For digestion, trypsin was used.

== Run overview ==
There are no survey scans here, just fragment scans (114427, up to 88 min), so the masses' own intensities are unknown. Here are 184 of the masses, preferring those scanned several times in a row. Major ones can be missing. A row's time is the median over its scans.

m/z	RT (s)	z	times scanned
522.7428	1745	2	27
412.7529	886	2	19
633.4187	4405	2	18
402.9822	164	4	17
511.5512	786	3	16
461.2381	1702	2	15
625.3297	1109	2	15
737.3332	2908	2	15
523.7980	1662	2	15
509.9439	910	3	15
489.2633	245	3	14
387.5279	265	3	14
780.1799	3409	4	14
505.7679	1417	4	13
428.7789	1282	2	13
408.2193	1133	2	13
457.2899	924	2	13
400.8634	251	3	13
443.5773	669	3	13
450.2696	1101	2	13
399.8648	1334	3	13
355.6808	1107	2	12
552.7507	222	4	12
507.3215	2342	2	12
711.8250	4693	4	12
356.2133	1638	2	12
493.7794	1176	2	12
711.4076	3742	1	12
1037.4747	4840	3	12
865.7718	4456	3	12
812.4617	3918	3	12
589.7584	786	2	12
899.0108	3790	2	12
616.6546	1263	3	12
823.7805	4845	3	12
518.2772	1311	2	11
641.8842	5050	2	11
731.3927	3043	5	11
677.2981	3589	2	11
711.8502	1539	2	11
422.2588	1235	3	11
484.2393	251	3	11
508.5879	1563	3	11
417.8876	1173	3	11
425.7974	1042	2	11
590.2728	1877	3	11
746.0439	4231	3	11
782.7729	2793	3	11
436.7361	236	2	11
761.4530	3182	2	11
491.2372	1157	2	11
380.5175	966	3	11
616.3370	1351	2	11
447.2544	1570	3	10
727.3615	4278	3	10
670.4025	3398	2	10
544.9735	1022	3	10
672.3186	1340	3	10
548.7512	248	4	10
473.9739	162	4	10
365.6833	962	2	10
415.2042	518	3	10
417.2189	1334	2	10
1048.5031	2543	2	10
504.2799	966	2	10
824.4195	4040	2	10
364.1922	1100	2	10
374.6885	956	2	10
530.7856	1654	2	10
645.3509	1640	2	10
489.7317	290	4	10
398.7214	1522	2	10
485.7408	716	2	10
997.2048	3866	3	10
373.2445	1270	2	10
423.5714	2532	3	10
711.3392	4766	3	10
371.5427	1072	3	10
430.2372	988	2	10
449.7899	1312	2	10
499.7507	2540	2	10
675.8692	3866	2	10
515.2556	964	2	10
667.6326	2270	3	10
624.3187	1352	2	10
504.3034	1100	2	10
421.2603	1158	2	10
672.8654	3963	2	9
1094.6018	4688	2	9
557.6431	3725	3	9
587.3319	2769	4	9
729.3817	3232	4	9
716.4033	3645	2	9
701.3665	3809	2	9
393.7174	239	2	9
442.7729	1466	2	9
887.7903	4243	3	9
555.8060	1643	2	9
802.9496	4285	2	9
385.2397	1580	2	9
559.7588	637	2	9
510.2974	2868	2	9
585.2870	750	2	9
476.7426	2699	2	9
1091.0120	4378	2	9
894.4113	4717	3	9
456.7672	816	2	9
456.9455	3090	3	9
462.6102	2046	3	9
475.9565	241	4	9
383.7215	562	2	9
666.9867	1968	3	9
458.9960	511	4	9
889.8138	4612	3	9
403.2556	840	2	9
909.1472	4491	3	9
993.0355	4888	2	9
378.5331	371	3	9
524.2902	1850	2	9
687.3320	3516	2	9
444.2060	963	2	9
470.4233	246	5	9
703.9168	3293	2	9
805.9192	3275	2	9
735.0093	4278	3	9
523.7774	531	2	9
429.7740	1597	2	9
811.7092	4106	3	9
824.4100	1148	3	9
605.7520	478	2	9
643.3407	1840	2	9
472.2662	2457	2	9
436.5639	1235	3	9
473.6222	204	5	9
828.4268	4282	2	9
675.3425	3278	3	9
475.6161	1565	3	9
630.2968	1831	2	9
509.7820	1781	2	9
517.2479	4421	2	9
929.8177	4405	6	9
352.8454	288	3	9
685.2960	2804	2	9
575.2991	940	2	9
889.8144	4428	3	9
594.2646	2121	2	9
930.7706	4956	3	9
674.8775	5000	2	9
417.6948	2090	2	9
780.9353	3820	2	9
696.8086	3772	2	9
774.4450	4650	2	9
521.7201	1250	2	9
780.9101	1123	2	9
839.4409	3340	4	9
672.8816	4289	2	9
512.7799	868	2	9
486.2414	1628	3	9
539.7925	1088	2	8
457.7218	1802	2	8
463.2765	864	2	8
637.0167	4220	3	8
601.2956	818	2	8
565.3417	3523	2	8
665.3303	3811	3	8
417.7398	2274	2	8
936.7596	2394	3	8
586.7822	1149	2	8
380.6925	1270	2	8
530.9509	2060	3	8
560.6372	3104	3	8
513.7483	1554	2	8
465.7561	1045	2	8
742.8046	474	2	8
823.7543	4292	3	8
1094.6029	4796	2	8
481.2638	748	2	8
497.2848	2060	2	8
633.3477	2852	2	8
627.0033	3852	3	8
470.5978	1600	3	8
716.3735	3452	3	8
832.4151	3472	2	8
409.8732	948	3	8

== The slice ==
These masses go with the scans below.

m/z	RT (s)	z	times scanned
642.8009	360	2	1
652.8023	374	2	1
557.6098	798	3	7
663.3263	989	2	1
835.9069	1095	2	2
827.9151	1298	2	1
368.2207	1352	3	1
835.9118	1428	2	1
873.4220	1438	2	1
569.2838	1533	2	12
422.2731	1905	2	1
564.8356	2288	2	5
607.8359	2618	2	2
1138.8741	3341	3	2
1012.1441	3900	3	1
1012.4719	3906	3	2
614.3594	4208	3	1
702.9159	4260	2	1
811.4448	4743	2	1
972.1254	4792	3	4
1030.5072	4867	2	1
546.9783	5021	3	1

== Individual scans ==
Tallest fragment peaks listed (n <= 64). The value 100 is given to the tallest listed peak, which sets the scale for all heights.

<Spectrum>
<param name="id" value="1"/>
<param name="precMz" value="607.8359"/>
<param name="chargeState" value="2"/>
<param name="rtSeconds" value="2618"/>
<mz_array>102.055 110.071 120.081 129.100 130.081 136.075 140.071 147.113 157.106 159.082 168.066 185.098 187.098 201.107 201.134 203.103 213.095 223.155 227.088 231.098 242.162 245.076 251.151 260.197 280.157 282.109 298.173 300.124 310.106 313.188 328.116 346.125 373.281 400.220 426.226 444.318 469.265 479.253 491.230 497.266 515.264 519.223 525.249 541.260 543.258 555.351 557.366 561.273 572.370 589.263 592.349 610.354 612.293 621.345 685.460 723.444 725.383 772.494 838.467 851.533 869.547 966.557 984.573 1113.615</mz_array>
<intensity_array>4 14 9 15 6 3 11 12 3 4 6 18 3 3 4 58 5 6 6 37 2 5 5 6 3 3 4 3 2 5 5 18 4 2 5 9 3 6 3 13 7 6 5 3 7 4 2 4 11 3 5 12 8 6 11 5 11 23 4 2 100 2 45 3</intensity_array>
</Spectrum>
Putative peptide: TEDPSLQALLK
Reliability: 99%
What each peak is: y8 at 869.547; a2 at 203.103; y9 at 984.573; b2 at 231.098; y7 at 772.494; b3 at 346.125; int. PSLQAL at 610.354; y1 at 147.113; y6 at 685.460; y4 at 444.318; y2 at 260.197; int. ED at 245.076; b3-H2O at 328.116; int. LQA at 313.188; imm E at 102.055; y5-NH3 at 555.351; y3 at 373.281; y10 at 1113.615; y8-H2O at 851.533; int. SLQA at 400.220; y9-H2O at 966.557

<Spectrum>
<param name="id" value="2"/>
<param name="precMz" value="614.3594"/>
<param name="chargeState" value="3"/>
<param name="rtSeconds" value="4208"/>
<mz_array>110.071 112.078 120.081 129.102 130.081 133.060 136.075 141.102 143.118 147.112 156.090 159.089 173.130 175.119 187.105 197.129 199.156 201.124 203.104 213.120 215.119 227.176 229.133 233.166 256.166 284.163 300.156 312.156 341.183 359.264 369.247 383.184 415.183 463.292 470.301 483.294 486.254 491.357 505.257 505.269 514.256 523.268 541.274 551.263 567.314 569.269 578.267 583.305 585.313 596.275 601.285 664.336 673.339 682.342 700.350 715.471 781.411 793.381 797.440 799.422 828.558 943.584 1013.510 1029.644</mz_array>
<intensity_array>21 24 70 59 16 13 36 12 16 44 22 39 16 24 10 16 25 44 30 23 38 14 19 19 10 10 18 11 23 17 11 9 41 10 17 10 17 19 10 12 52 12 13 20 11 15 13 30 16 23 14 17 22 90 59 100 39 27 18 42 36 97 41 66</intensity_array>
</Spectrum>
Putative peptide: VPTTDVSVVDLTVK[+27.9949]LVK
Reliability: 90%
What each peak is: y6 at 715.471; y8 at 943.584; b7-H2O at 682.342; y1-H2O at 129.102; b7 at 700.350; b5 at 514.256; y1 at 147.112; b8 at 799.422; int. PTTD at 415.183; b10 at 1013.510; b8-H2O at 781.411; y7 at 828.558; int. PTT at 300.156; int. LTVK[+27.9949] at 470.301; a5 at 486.254; y3 at 359.264; b2 at 197.129; int. PTTDVS at 601.285; int. VK[+27.9949]L at 369.247; y8-H2O++ at 463.292

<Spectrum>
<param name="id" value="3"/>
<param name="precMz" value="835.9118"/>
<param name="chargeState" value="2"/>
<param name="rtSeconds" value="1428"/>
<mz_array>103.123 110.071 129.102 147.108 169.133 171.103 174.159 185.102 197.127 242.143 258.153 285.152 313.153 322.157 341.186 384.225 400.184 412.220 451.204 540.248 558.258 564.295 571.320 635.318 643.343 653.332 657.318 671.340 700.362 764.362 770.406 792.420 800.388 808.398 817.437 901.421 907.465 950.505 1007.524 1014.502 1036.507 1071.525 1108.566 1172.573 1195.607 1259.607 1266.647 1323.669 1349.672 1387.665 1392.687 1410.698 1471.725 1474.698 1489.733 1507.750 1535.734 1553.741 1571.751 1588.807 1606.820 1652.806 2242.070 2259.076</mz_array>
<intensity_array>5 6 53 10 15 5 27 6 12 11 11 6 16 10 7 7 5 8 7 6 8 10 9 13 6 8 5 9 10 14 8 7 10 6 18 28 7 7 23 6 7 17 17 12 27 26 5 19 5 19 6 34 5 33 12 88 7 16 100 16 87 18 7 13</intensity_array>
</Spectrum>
Putative peptide: VPSGASTGIHEALEM[+15.9949]R
Reliability: 99%
What each peak is: y15 at 1571.751; y15-CH4SO at 1507.750; y14-CH4SO at 1410.698; y14 at 1474.698; y7 at 901.421; y11-CH4SO at 1195.607; y11 at 1259.607; y9-CH4SO at 1007.524; y13-CH4SO at 1323.669; y13 at 1387.665; y9 at 1071.525; y15-H2O at 1553.741; int. PSGA at 313.153; a2 at 169.133; y6 at 764.362; y5 at 635.318; y10 at 1172.573; b2 at 197.127; y6-CH4SO at 700.362; y2 at 322.157; y5-CH4SO at 571.320; b9 at 770.406; b5 at 412.220; a5 at 384.225; b11 at 1036.507; b4 at 341.186; y8-CH4SO at 950.505; b10 at 907.465; y8 at 1014.502; imm H at 110.071; b14 at 1349.672; int. PSGAS at 400.184; y12-CH4SO at 1266.647; b8 at 657.318

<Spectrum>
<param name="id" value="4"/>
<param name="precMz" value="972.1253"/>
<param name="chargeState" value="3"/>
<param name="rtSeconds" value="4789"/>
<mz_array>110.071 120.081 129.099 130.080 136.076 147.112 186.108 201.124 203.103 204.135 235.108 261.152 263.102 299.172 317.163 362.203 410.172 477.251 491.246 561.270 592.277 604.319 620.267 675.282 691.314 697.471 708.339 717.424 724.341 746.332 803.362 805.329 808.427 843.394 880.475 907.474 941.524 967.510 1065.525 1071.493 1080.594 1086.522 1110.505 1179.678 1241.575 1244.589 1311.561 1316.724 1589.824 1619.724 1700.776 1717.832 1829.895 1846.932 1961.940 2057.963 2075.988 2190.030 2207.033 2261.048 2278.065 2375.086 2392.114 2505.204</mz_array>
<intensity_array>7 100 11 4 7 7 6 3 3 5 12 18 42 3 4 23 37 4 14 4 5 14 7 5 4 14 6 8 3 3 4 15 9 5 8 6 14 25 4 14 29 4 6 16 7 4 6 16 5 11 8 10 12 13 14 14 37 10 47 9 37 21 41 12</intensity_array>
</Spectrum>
Putative peptide: FDFLNAMNDEESNAHVISYLLETGGK
Reliability: 99%
What each peak is: imm F at 120.081; y20 at 2207.033; b2 at 263.102; y22 at 2392.114; b3 at 410.172; y21 at 2278.065; y19 at 2075.988; y10 at 1080.594; y9 at 967.510; y4 at 362.203; y22-NH3 at 2375.086; y3 at 261.152; y12 at 1316.724; y11 at 1179.678; y5 at 491.246; y19-H2O at 2057.963; y18 at 1961.940; y17 at 1846.932; y23 at 2505.204; a2 at 235.108; y17-NH3 at 1829.895; y20-NH3 at 2190.030; y21-NH3 at 2261.048; y8 at 880.475; y7 at 717.424; b5-NH3 at 620.267; imm H at 110.071; y1 at 147.112; imm Y at 136.076; b6 at 708.339; y2 at 204.135; b6-NH3 at 691.314; y23-NH3++ at 1244.589; int. LNA at 299.172; int. IS at 201.124

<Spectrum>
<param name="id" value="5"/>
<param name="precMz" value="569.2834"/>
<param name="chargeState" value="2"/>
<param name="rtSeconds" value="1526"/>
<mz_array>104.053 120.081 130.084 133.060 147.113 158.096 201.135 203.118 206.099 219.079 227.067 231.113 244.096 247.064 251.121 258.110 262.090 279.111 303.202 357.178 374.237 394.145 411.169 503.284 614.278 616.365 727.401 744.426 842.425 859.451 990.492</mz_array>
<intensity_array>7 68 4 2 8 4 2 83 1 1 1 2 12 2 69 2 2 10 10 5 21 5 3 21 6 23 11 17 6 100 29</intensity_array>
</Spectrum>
Putative peptide: FMDQIEAGVK
Reliability: 99%
What each peak is: y8 at 859.451; a2 at 251.121; imm F at 120.081; y9 at 990.492; y6 at 616.365; y4 at 374.237; y5 at 503.284; y7 at 744.426; y7-NH3 at 727.401; y3 at 303.202; y1 at 147.113; imm M at 104.053; y8-NH3 at 842.425; int. DQI at 357.178; b3 at 394.145; y1-NH3 at 130.084; int. EAG at 258.110

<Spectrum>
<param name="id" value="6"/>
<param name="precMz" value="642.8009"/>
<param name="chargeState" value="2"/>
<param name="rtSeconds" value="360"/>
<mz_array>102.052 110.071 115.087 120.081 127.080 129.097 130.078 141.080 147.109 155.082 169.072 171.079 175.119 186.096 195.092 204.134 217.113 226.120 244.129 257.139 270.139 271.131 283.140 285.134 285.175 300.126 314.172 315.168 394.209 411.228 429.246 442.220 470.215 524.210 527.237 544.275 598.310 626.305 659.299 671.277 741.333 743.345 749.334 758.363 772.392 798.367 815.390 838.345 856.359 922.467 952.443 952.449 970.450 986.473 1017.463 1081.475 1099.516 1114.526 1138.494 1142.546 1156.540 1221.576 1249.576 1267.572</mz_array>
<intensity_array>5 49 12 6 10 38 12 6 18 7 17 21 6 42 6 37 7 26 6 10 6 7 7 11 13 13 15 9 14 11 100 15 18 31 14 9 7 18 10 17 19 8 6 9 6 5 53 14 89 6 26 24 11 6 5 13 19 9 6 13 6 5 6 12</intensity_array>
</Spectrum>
Putative peptide: GQFHGVDDPQGK
Reliability: 99%
What each peak is: y4 at 429.246; b8 at 856.359; y8 at 815.390; imm H at 110.071; y2 at 204.134; int. PQ at 226.120; y9 at 952.449; y10 at 1099.516; b7 at 741.333; b4 at 470.215; b6 at 626.305; a4 at 442.220; b8-H2O at 838.345; b5 at 527.237; b10 at 1081.475; int. FH at 285.134; int. FH-CO at 257.139; y6 at 659.299; y5 at 544.275; y7 at 758.363; y3-NH3 at 315.168; a6 at 598.310; int. PQG at 283.140; b11 at 1138.494; imm F at 120.081; y8-NH3 at 798.367

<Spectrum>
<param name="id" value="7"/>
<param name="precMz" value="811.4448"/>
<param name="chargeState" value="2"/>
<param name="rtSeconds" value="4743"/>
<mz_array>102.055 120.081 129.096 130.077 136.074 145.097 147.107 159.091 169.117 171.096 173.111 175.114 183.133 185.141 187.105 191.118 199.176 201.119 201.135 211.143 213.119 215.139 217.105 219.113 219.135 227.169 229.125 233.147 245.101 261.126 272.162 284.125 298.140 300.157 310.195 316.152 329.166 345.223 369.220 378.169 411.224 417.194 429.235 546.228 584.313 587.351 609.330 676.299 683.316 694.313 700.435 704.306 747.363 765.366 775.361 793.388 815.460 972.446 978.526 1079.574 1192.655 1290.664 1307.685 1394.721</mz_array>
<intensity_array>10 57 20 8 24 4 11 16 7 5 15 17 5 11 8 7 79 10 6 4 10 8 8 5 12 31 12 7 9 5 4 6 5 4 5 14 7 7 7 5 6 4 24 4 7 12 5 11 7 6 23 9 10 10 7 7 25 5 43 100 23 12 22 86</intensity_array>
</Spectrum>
Putative peptide: LISDITYDIIEAVR selected as M+1
Reliability: 99%
What each peak is: y9 at 1079.574; y12 at 1394.721; y8 at 978.526; y7 at 815.460; imm Y at 136.074; b4 at 429.235; y10 at 1192.655; y6 at 700.435; y11 at 1307.685; int. ISD at 316.152; y11-NH3 at 1290.664; y5 at 587.351; imm E at 102.055; int. IT at 215.139; y3 at 345.223; b4-H2O at 411.224; int. ISD-H2O at 298.140; int. EAV at 300.157

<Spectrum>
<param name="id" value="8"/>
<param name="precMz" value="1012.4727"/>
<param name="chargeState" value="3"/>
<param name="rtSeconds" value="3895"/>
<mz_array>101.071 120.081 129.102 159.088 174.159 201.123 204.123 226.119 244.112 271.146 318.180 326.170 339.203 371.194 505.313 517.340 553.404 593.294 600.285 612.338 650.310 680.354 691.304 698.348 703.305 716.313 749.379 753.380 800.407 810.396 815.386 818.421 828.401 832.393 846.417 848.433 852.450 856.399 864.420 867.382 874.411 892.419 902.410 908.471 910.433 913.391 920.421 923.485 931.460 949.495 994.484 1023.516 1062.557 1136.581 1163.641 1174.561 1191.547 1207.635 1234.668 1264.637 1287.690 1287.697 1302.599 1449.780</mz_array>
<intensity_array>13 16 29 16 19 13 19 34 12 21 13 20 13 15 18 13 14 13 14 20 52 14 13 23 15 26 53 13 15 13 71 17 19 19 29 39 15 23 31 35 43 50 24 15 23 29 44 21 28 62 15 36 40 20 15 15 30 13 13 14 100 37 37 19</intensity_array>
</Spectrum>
Putative peptide: VYGAGHMVPFDQPENSLEMVNDWVNGK selected as M+2
Reliability: 85%
What each peak is: b8 at 815.386; b12 at 1302.599; y10 at 1191.547; y1-H2O at 129.102; y8 at 931.460; b7 at 716.313; y7 at 832.393; imm F at 120.081; y3 at 318.180; imm Q at 101.071

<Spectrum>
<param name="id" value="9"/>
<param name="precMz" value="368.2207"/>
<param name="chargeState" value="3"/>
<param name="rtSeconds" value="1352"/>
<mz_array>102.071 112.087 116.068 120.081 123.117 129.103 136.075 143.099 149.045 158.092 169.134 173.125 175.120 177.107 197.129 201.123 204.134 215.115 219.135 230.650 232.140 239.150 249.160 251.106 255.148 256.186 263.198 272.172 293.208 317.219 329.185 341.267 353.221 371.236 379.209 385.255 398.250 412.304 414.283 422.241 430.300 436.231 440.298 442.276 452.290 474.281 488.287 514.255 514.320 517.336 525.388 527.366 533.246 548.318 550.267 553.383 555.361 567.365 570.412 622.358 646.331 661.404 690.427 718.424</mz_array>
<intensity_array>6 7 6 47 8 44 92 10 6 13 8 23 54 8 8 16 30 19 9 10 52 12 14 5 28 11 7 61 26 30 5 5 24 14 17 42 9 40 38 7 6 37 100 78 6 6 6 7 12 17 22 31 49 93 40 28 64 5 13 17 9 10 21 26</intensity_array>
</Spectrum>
Putative peptide: VRIAINGFGR
Reliability: 99%
What each peak is: b4 at 440.298; y1 at 175.120; y2 at 232.140; y5-NH3 at 533.246; b2-NH3++ at 120.081; a4 at 412.304; y4 at 436.231; b5 at 553.383; a5 at 525.388; y2-NH3 at 215.115; y3 at 379.209; y1-NH3 at 158.092; b2-NH3 at 239.150; y6-NH3 at 646.331; imm R-NH3 at 112.087; a3 at 341.267

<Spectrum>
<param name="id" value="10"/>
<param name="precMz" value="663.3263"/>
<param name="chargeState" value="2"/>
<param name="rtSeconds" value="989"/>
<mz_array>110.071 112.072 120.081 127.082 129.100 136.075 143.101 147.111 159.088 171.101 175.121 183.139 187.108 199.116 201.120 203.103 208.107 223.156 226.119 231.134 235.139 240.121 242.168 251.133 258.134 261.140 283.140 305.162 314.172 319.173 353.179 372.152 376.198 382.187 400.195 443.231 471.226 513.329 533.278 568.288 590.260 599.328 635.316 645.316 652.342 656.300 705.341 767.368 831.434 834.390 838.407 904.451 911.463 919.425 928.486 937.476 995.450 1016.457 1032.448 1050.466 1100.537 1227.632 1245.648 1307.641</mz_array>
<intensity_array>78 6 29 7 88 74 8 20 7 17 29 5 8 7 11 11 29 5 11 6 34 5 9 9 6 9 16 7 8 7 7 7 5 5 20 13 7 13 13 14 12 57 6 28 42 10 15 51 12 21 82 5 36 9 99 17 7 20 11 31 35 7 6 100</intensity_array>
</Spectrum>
Putative peptide: QPYVAN[+0.9840]GYIGSR
Reliability: 99%
What each peak is: y8 at 838.407; imm Y at 136.075; y7 at 767.368; y6 at 652.342; y10 at 1100.537; b2-H2O at 208.107; y1 at 175.121; y9 at 937.476; b2 at 226.119; b6-H2O at 656.300; y3 at 319.173; b3-NH3 at 372.152; b4-NH3 at 471.226; y6-NH3 at 635.316

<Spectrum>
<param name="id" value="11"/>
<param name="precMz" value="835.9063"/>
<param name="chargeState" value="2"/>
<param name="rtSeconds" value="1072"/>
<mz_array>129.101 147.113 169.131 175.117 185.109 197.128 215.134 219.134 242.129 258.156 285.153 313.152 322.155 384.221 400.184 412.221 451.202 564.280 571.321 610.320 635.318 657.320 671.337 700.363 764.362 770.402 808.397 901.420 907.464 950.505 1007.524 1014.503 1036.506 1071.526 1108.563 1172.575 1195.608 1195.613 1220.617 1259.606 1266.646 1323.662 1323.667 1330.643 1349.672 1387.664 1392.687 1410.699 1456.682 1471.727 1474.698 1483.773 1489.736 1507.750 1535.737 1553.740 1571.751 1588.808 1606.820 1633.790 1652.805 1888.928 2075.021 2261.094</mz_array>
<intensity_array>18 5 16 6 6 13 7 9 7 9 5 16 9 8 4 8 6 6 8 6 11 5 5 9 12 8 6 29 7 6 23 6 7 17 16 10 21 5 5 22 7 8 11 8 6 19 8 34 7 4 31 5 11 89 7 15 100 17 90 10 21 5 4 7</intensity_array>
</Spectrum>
Same precursor as scan 3, but 6 min earlier. The peaks in common include scan 3's y7, y8, y9, y10, y11, y13, y14 and y15.
Putative peptide: VPSGASTGIHEALEM[+15.9949]R
Reliability: 90%
What each peak is: y15 at 1571.751; y15-CH4SO at 1507.750; y14-CH4SO at 1410.699; y14 at 1474.698; y7 at 901.420; y9-CH4SO at 1007.524; y11 at 1259.606; y11-CH4SO at 1195.608; y13 at 1387.664; y9 at 1071.526; a2 at 169.131; int. PSGA at 313.152; y15-H2O at 1553.740; b2 at 197.128; y6 at 764.362; y5 at 635.318; y13-CH4SO at 1323.667; y10 at 1172.575; y2-CH4SO at 258.156; y6-CH4SO at 700.363; y2 at 322.155; y5-CH4SO at 571.321; b9 at 770.402; y12 at 1330.643; b5 at 412.221; a5 at 384.221; y12-CH4SO at 1266.646; b10 at 907.464; b11 at 1036.506; y14-H2O at 1456.682; y1 at 175.117; y8-CH4SO at 950.505; y8 at 1014.503; y4 at 564.280; y3 at 451.202; b14 at 1349.672; b8 at 657.320; b13 at 1220.617; int. PSGAS at 400.184

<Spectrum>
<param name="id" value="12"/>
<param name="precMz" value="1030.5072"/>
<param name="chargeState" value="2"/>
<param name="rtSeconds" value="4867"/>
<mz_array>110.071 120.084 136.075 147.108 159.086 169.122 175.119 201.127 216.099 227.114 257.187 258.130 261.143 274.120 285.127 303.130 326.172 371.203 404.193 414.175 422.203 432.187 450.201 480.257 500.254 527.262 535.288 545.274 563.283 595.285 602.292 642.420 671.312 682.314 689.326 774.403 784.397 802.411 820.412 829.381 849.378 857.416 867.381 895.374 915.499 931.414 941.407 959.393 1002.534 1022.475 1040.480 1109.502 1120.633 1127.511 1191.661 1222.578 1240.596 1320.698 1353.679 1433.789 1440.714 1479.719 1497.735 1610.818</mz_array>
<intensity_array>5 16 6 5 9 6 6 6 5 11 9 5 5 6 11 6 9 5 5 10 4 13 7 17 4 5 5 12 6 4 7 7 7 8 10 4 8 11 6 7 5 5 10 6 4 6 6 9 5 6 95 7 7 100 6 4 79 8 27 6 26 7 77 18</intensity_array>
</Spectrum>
Putative peptide: SAGSFLGSLLSPNFSDTFGR
Reliability: 99%
What each peak is: y10 at 1127.511; y9 at 1040.480; y11 at 1240.596; y14 at 1497.735; y12 at 1353.679; y13 at 1440.714; y15 at 1610.818; y4 at 480.257; b5-H2O at 432.187; b6-H2O at 545.274; b9-H2O at 802.411; b8-H2O at 689.326; y6 at 682.314; y10-H2O at 1109.502; b5 at 450.201; y7 at 829.381; y14-H2O at 1479.719; b7-H2O at 602.292; b6 at 563.283; y1 at 175.119; y9-H2O at 1022.475; b4 at 303.130; b11-H2O at 1002.534; b3 at 216.099; a6 at 535.288; b10-H2O at 915.499; y5 at 595.285; y11-H2O at 1222.578; a5 at 422.203

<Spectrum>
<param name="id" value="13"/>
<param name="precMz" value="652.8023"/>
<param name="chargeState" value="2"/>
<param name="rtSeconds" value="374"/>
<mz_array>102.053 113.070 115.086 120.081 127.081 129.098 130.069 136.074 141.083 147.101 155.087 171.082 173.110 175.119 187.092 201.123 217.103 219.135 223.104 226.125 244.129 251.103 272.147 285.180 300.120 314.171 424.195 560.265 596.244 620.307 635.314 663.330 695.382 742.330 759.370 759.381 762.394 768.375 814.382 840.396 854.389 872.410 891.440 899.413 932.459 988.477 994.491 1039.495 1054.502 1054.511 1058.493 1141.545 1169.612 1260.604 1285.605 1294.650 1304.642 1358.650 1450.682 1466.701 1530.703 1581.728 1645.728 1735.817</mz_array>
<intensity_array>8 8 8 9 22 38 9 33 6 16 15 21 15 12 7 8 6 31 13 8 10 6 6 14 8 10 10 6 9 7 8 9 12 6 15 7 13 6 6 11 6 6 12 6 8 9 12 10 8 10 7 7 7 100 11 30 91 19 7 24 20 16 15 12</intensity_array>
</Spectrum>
Putative peptide: YSYEVDKDTGK
Reliability: 90%
What each peak is: imm Y at 136.074; a2 at 223.104; y7 at 762.394; y8 at 891.440; y6 at 663.330; y9 at 1054.502; y10 at 1141.545; b2 at 251.103

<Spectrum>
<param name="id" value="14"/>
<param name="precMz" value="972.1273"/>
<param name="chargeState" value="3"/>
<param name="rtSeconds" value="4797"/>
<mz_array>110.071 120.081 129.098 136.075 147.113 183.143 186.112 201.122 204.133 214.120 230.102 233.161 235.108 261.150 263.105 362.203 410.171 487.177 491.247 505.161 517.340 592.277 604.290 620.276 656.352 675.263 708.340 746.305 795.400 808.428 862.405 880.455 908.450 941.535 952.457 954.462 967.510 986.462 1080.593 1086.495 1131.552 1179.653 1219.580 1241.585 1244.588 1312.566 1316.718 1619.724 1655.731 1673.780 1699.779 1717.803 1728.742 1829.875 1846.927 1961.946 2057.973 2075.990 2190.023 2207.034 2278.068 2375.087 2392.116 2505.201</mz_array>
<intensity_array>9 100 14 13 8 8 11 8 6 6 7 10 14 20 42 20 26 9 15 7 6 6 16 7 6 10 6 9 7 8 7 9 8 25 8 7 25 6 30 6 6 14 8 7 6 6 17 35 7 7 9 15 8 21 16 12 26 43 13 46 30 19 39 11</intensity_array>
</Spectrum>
Same precursor as scan 4 and at about the same time. The peaks in common include that scan's y12, y17, y18, y19, y20, y21, y22 and y23.
Putative peptide: FDFLNAMNDEESNAHVISYLLETGGK
Reliability: 99%
What each peak is: imm F at 120.081; y20 at 2207.034; y19 at 2075.990; b2 at 263.105; y22 at 2392.116; y21 at 2278.068; y10 at 1080.593; y19-H2O at 2057.973; b3 at 410.171; y9 at 967.510; y17-NH3 at 1829.875; y4 at 362.203; y22-NH3 at 2375.087; y12 at 1316.718; y17 at 1846.927; y5 at 491.247; a2 at 235.108; y11 at 1179.653; y20-NH3 at 2190.023; imm Y at 136.075; y18 at 1961.946; y23 at 2505.201; imm H at 110.071; y1 at 147.113; int. IS at 201.122; b5-NH3 at 620.276; b6 at 708.340; y2 at 204.133; y23-NH3++ at 1244.588

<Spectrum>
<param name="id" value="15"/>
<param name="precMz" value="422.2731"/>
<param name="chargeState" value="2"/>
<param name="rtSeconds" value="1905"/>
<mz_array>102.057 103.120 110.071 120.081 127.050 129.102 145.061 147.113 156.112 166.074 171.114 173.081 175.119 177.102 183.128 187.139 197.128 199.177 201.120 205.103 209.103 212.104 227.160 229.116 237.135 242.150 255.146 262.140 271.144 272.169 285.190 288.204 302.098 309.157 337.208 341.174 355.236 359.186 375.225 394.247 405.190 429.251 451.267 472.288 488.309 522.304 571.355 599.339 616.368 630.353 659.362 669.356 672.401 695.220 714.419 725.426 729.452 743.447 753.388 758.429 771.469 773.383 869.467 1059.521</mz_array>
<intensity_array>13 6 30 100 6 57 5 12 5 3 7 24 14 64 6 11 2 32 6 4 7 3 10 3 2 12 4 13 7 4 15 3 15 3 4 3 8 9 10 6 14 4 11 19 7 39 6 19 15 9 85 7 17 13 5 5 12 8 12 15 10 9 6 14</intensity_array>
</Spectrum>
Putative peptide: LLQLIDK selected as M+1
Reliability: 60%
Other candidates: ILQILDK selected as M+1 (confidence 25%)
The I/L forms fit the peaks equally well.
What each peak is for the leading candidate: y1-H2O at 129.102; y5-NH3 at 599.339; y5 at 616.368; y2 at 262.140; y6 at 729.452; y1 at 147.113; y3 at 375.225; b3 at 355.236; y4 at 488.309

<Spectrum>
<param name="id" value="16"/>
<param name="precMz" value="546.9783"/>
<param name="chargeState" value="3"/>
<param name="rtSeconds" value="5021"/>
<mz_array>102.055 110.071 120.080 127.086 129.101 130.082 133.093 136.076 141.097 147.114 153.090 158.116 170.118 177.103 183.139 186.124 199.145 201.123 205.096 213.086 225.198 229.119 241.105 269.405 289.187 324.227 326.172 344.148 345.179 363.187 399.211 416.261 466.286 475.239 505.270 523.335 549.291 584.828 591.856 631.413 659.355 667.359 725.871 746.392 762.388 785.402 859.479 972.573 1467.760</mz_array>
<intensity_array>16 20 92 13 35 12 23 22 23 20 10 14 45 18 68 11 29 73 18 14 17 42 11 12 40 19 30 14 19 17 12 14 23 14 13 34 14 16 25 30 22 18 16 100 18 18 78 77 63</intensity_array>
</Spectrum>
Putative peptide: LDIDPILLSIFSHR
Reliability: 99%
What each peak is: y6 at 746.392; imm F at 120.080; y7 at 859.479; y8 at 972.573; a2 at 201.123; b2 at 229.119; int. IDP at 326.172; y10++ at 591.856; y5 at 659.355; imm H at 110.071; int. PIL at 324.227; b6 at 667.359; int. DID at 344.148; y3 at 399.211

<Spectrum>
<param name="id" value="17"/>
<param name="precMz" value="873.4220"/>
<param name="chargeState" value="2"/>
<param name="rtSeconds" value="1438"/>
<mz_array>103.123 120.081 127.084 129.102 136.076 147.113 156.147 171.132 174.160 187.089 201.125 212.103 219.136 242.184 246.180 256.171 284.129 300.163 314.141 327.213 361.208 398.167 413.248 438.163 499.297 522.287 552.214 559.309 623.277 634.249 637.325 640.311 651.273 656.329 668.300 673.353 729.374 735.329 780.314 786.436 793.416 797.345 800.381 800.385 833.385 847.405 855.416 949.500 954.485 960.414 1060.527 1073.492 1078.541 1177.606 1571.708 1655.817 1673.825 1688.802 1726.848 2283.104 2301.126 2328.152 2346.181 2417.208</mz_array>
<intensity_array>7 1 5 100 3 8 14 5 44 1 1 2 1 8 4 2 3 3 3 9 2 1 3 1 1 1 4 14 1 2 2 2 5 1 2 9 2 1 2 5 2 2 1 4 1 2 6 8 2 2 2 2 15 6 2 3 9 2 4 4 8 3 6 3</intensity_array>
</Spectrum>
Putative peptide: GPGENNVEYINPTDVK
Reliability: 99%
What each peak is: y1-H2O at 129.102; y9 at 1078.541; y5 at 559.309; y6 at 673.353; y8 at 949.500; y1 at 147.113; y10 at 1177.606; b7-NH3 at 651.273; y7 at 786.436; y2 at 246.180; imm Y at 136.076; y9-H2O at 1060.527; y15 at 1688.802; b3 at 212.103; b10 at 1073.492; b7 at 668.300; b8 at 797.345; b9 at 960.414; y3 at 361.208; b8-NH3 at 780.314; y11-H2O++ at 637.325; y6-NH3 at 656.329; b5-NH3 at 438.163; int. PGEN at 398.167

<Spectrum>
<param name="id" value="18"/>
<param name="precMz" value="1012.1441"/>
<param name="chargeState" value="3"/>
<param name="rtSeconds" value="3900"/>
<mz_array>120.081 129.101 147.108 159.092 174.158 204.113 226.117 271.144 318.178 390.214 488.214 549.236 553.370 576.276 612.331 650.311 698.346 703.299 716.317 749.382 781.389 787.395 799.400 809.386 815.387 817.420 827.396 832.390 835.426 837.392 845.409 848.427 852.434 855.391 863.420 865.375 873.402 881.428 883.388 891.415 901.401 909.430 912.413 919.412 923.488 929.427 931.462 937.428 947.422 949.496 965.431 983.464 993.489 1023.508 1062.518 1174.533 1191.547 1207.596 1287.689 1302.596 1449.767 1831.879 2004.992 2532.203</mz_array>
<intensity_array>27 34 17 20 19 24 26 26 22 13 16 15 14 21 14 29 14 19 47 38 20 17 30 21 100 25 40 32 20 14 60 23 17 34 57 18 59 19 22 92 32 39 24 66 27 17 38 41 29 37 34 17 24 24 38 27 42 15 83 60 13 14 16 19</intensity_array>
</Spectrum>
Putative peptide: VYGAGHMVPFDQPENSLEMVNDWVNGK selected as M+1
Reliability: 85%
What each peak is: b8 at 815.387; b12 at 1302.596; b7 at 716.317; y10 at 1191.547; y8 at 931.462; y9 at 1062.518; y1-H2O at 129.101; y7 at 832.390; b11 at 1174.533; imm F at 120.081; y3 at 318.178; imm W at 159.092; b16++ at 865.375; a8 at 787.395; int. PFDQ at 488.214

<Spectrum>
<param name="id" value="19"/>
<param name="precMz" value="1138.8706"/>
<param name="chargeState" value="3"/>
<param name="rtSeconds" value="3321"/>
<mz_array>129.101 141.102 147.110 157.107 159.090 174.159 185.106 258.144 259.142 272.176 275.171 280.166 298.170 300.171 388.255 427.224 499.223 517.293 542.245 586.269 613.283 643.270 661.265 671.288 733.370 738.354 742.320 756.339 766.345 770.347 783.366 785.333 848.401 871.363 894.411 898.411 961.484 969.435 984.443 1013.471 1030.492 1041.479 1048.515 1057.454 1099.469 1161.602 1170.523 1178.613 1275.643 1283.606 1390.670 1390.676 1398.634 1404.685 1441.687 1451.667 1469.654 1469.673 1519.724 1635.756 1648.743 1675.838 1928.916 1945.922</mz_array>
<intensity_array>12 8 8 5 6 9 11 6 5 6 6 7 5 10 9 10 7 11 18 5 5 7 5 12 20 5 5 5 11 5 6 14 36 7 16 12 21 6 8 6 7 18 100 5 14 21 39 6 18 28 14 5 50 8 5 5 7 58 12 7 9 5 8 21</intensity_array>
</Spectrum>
Putative peptide: LWAEEHQFEIDAPSLEDENISIDSEELQK
Reliability: 99%
What each peak is: y9 at 1048.515; b12 at 1469.673; b11 at 1398.634; b9 at 1170.523; y7 at 848.401; b10 at 1283.606; y10 at 1161.602; y17 at 1945.922; y8 at 961.484; y6 at 733.370; int. PSLED at 542.245; y11 at 1275.643; b8 at 1041.479; b7 at 894.411; y1-H2O at 129.101; y13 at 1519.724; int. PSLEDE at 671.288; b6 at 766.345; y4 at 517.293; b2 at 300.171; y3 at 388.255; y14 at 1648.743; y12 at 1404.685; b14-H2O at 1635.756; imm W at 159.090; y2 at 275.171; a2 at 272.176; y2-NH3 at 258.144; a6 at 738.354; b12-H2O at 1451.667

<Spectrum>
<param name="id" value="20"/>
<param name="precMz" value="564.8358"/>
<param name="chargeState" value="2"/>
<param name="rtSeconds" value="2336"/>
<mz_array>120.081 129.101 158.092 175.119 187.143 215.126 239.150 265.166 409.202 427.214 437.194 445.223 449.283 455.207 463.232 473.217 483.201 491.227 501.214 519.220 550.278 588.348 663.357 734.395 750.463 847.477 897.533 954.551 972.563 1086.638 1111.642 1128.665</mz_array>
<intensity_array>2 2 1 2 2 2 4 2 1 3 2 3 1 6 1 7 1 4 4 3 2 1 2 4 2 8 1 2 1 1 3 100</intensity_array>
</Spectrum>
Putative peptide: [+26.0157]-VRIAINGFGR
Reliability: 80%
What each peak is: precursor at 1128.665; y8 at 847.477; y7 at 734.395; b2-NH3 at 265.166; y6 at 663.357; y1 at 175.119; imm F at 120.081; b7 at 750.463; y5 at 550.278; b9 at 954.551; b8 at 897.533; b4-NH3 at 449.283; y1-NH3 at 158.092

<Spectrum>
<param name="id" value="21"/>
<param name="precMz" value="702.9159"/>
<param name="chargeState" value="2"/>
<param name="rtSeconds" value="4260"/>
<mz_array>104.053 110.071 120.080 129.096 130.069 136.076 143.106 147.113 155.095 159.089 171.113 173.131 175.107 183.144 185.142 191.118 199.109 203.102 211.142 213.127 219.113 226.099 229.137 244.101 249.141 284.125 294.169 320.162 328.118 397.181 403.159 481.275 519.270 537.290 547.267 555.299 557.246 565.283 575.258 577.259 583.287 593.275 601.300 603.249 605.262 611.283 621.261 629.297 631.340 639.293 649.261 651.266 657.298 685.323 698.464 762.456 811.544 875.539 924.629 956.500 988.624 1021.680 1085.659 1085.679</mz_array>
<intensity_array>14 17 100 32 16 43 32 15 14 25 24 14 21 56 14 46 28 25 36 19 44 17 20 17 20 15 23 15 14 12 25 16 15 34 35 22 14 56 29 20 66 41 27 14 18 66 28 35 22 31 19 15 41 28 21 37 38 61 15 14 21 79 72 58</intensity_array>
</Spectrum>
Putative peptide: AFTPIIM[+15.9949]LTILR
Reliability: 90%
What each peak is: imm F at 120.080; y9-CH4SO at 1021.680; y7 at 875.539; y9 at 1085.679; a2 at 191.118; b2 at 219.113; y7-CH4SO at 811.544; y6 at 762.456; y8 at 988.624; b3 at 320.162; y8-CH4SO at 924.629; imm M at 104.053

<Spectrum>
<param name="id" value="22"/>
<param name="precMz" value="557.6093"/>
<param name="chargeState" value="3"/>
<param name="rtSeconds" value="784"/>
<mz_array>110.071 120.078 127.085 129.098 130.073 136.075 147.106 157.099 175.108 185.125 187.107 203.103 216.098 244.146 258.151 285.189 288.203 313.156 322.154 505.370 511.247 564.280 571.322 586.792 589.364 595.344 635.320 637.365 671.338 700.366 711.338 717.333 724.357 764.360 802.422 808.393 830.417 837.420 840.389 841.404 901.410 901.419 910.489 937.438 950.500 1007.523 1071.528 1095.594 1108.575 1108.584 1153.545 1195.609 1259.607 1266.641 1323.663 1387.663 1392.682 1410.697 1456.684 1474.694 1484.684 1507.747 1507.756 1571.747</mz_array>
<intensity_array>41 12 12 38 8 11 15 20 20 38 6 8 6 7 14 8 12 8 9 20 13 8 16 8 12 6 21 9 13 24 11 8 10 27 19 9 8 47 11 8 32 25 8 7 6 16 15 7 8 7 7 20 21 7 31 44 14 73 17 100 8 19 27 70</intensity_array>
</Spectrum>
Same neutral mass as scan 3, at another charge, but 11 min earlier. The peaks in common include that scan's y5, y6, y7, y9, y11, y13, y14 and y15.
Putative peptide: VPSGASTGIHEALEM[+15.9949]R
Reliability: 99%
What each peak is: y14 at 1474.694; y14-CH4SO at 1410.697; y15 at 1571.747; y7-CH4SO at 837.420; y13 at 1387.663; imm H at 110.071; y13-CH4SO at 1323.663; y6 at 764.360; y7 at 901.419; y6-CH4SO at 700.366; y11 at 1259.607; y5 at 635.320; y11-CH4SO at 1195.609; y15-CH4SO at 1507.747; y14-H2O at 1456.684; y9-CH4SO at 1007.523; y5-CH4SO at 571.322; y9 at 1071.528; y2 at 322.154; y4 at 564.280; y10-CH4SO at 1108.575; y10++ at 586.792; y12-CH4SO at 1266.641; int. SGA at 216.098; y8-CH4SO at 950.500

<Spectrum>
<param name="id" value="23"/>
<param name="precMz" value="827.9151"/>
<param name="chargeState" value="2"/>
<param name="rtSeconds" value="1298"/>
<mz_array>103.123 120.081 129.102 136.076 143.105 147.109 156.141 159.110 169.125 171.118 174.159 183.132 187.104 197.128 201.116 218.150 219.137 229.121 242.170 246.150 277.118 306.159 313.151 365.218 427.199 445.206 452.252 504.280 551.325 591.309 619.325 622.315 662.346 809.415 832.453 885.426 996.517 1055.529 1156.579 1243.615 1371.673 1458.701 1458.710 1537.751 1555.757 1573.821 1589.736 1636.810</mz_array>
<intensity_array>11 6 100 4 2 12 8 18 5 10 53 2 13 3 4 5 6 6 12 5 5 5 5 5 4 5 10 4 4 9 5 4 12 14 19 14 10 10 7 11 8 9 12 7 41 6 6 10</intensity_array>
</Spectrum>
Relative to scan 11, this peptide measures about 15.98 Da lighter. Recurring here: scan 11's b2. Shifted by that mass: scan 11's y5 to 619.325, y7 to 885.426, y9 to 1055.529, y10 to 1156.579, y11 to 1243.615.
Putative peptide: VPSGASTGIHEALEMR
Reliability: 99%
What each peak is: y15 at 1555.757; y7 at 885.426; y11 at 1243.615; y9 at 1055.529; y14 at 1458.701; y13 at 1371.673; y10 at 1156.579; y15-H2O at 1537.751; y5 at 619.325; y2 at 306.159; int. PSGA at 313.151; y11++ at 622.315; b2 at 197.128

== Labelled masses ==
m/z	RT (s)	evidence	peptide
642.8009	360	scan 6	GQFHGVDDPQGK
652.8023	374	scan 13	YSYEVDKDTGK
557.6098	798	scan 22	VPSGASTGIHEALEM[+15.9949]R
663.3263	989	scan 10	QPYVAN[+0.9840]GYIGSR
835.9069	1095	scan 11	VPSGASTGIHEALEM[+15.9949]R
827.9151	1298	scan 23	VPSGASTGIHEALEMR
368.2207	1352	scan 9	VRIAINGFGR
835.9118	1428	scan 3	VPSGASTGIHEALEM[+15.9949]R
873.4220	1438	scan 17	GPGENNVEYINPTDVK
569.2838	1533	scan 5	FMDQIEAGVK
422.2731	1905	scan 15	LLQLIDK selected as M+1 (I or L uncertain)
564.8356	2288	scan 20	[+26.0157]-VRIAINGFGR (uncertain)
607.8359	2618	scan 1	TEDPSLQALLK
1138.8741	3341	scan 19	LWAEEHQFEIDAPSLEDENISIDSEELQK
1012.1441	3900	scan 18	VYGAGHMVPFDQPENSLEMVNDWVNGK selected as M+1
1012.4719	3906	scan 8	VYGAGHMVPFDQPENSLEMVNDWVNGK selected as M+2
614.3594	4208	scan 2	VPTTDVSVVDLTVK[+27.9949]LVK
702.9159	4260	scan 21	AFTPIIM[+15.9949]LTILR
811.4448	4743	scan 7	LISDITYDIIEAVR selected as M+1
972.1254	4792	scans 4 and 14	FDFLNAMNDEESNAHVISYLLETGGK
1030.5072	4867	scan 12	SAGSFLGSLLSPNFSDTFGR
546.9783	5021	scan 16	LDIDPILLSIFSHR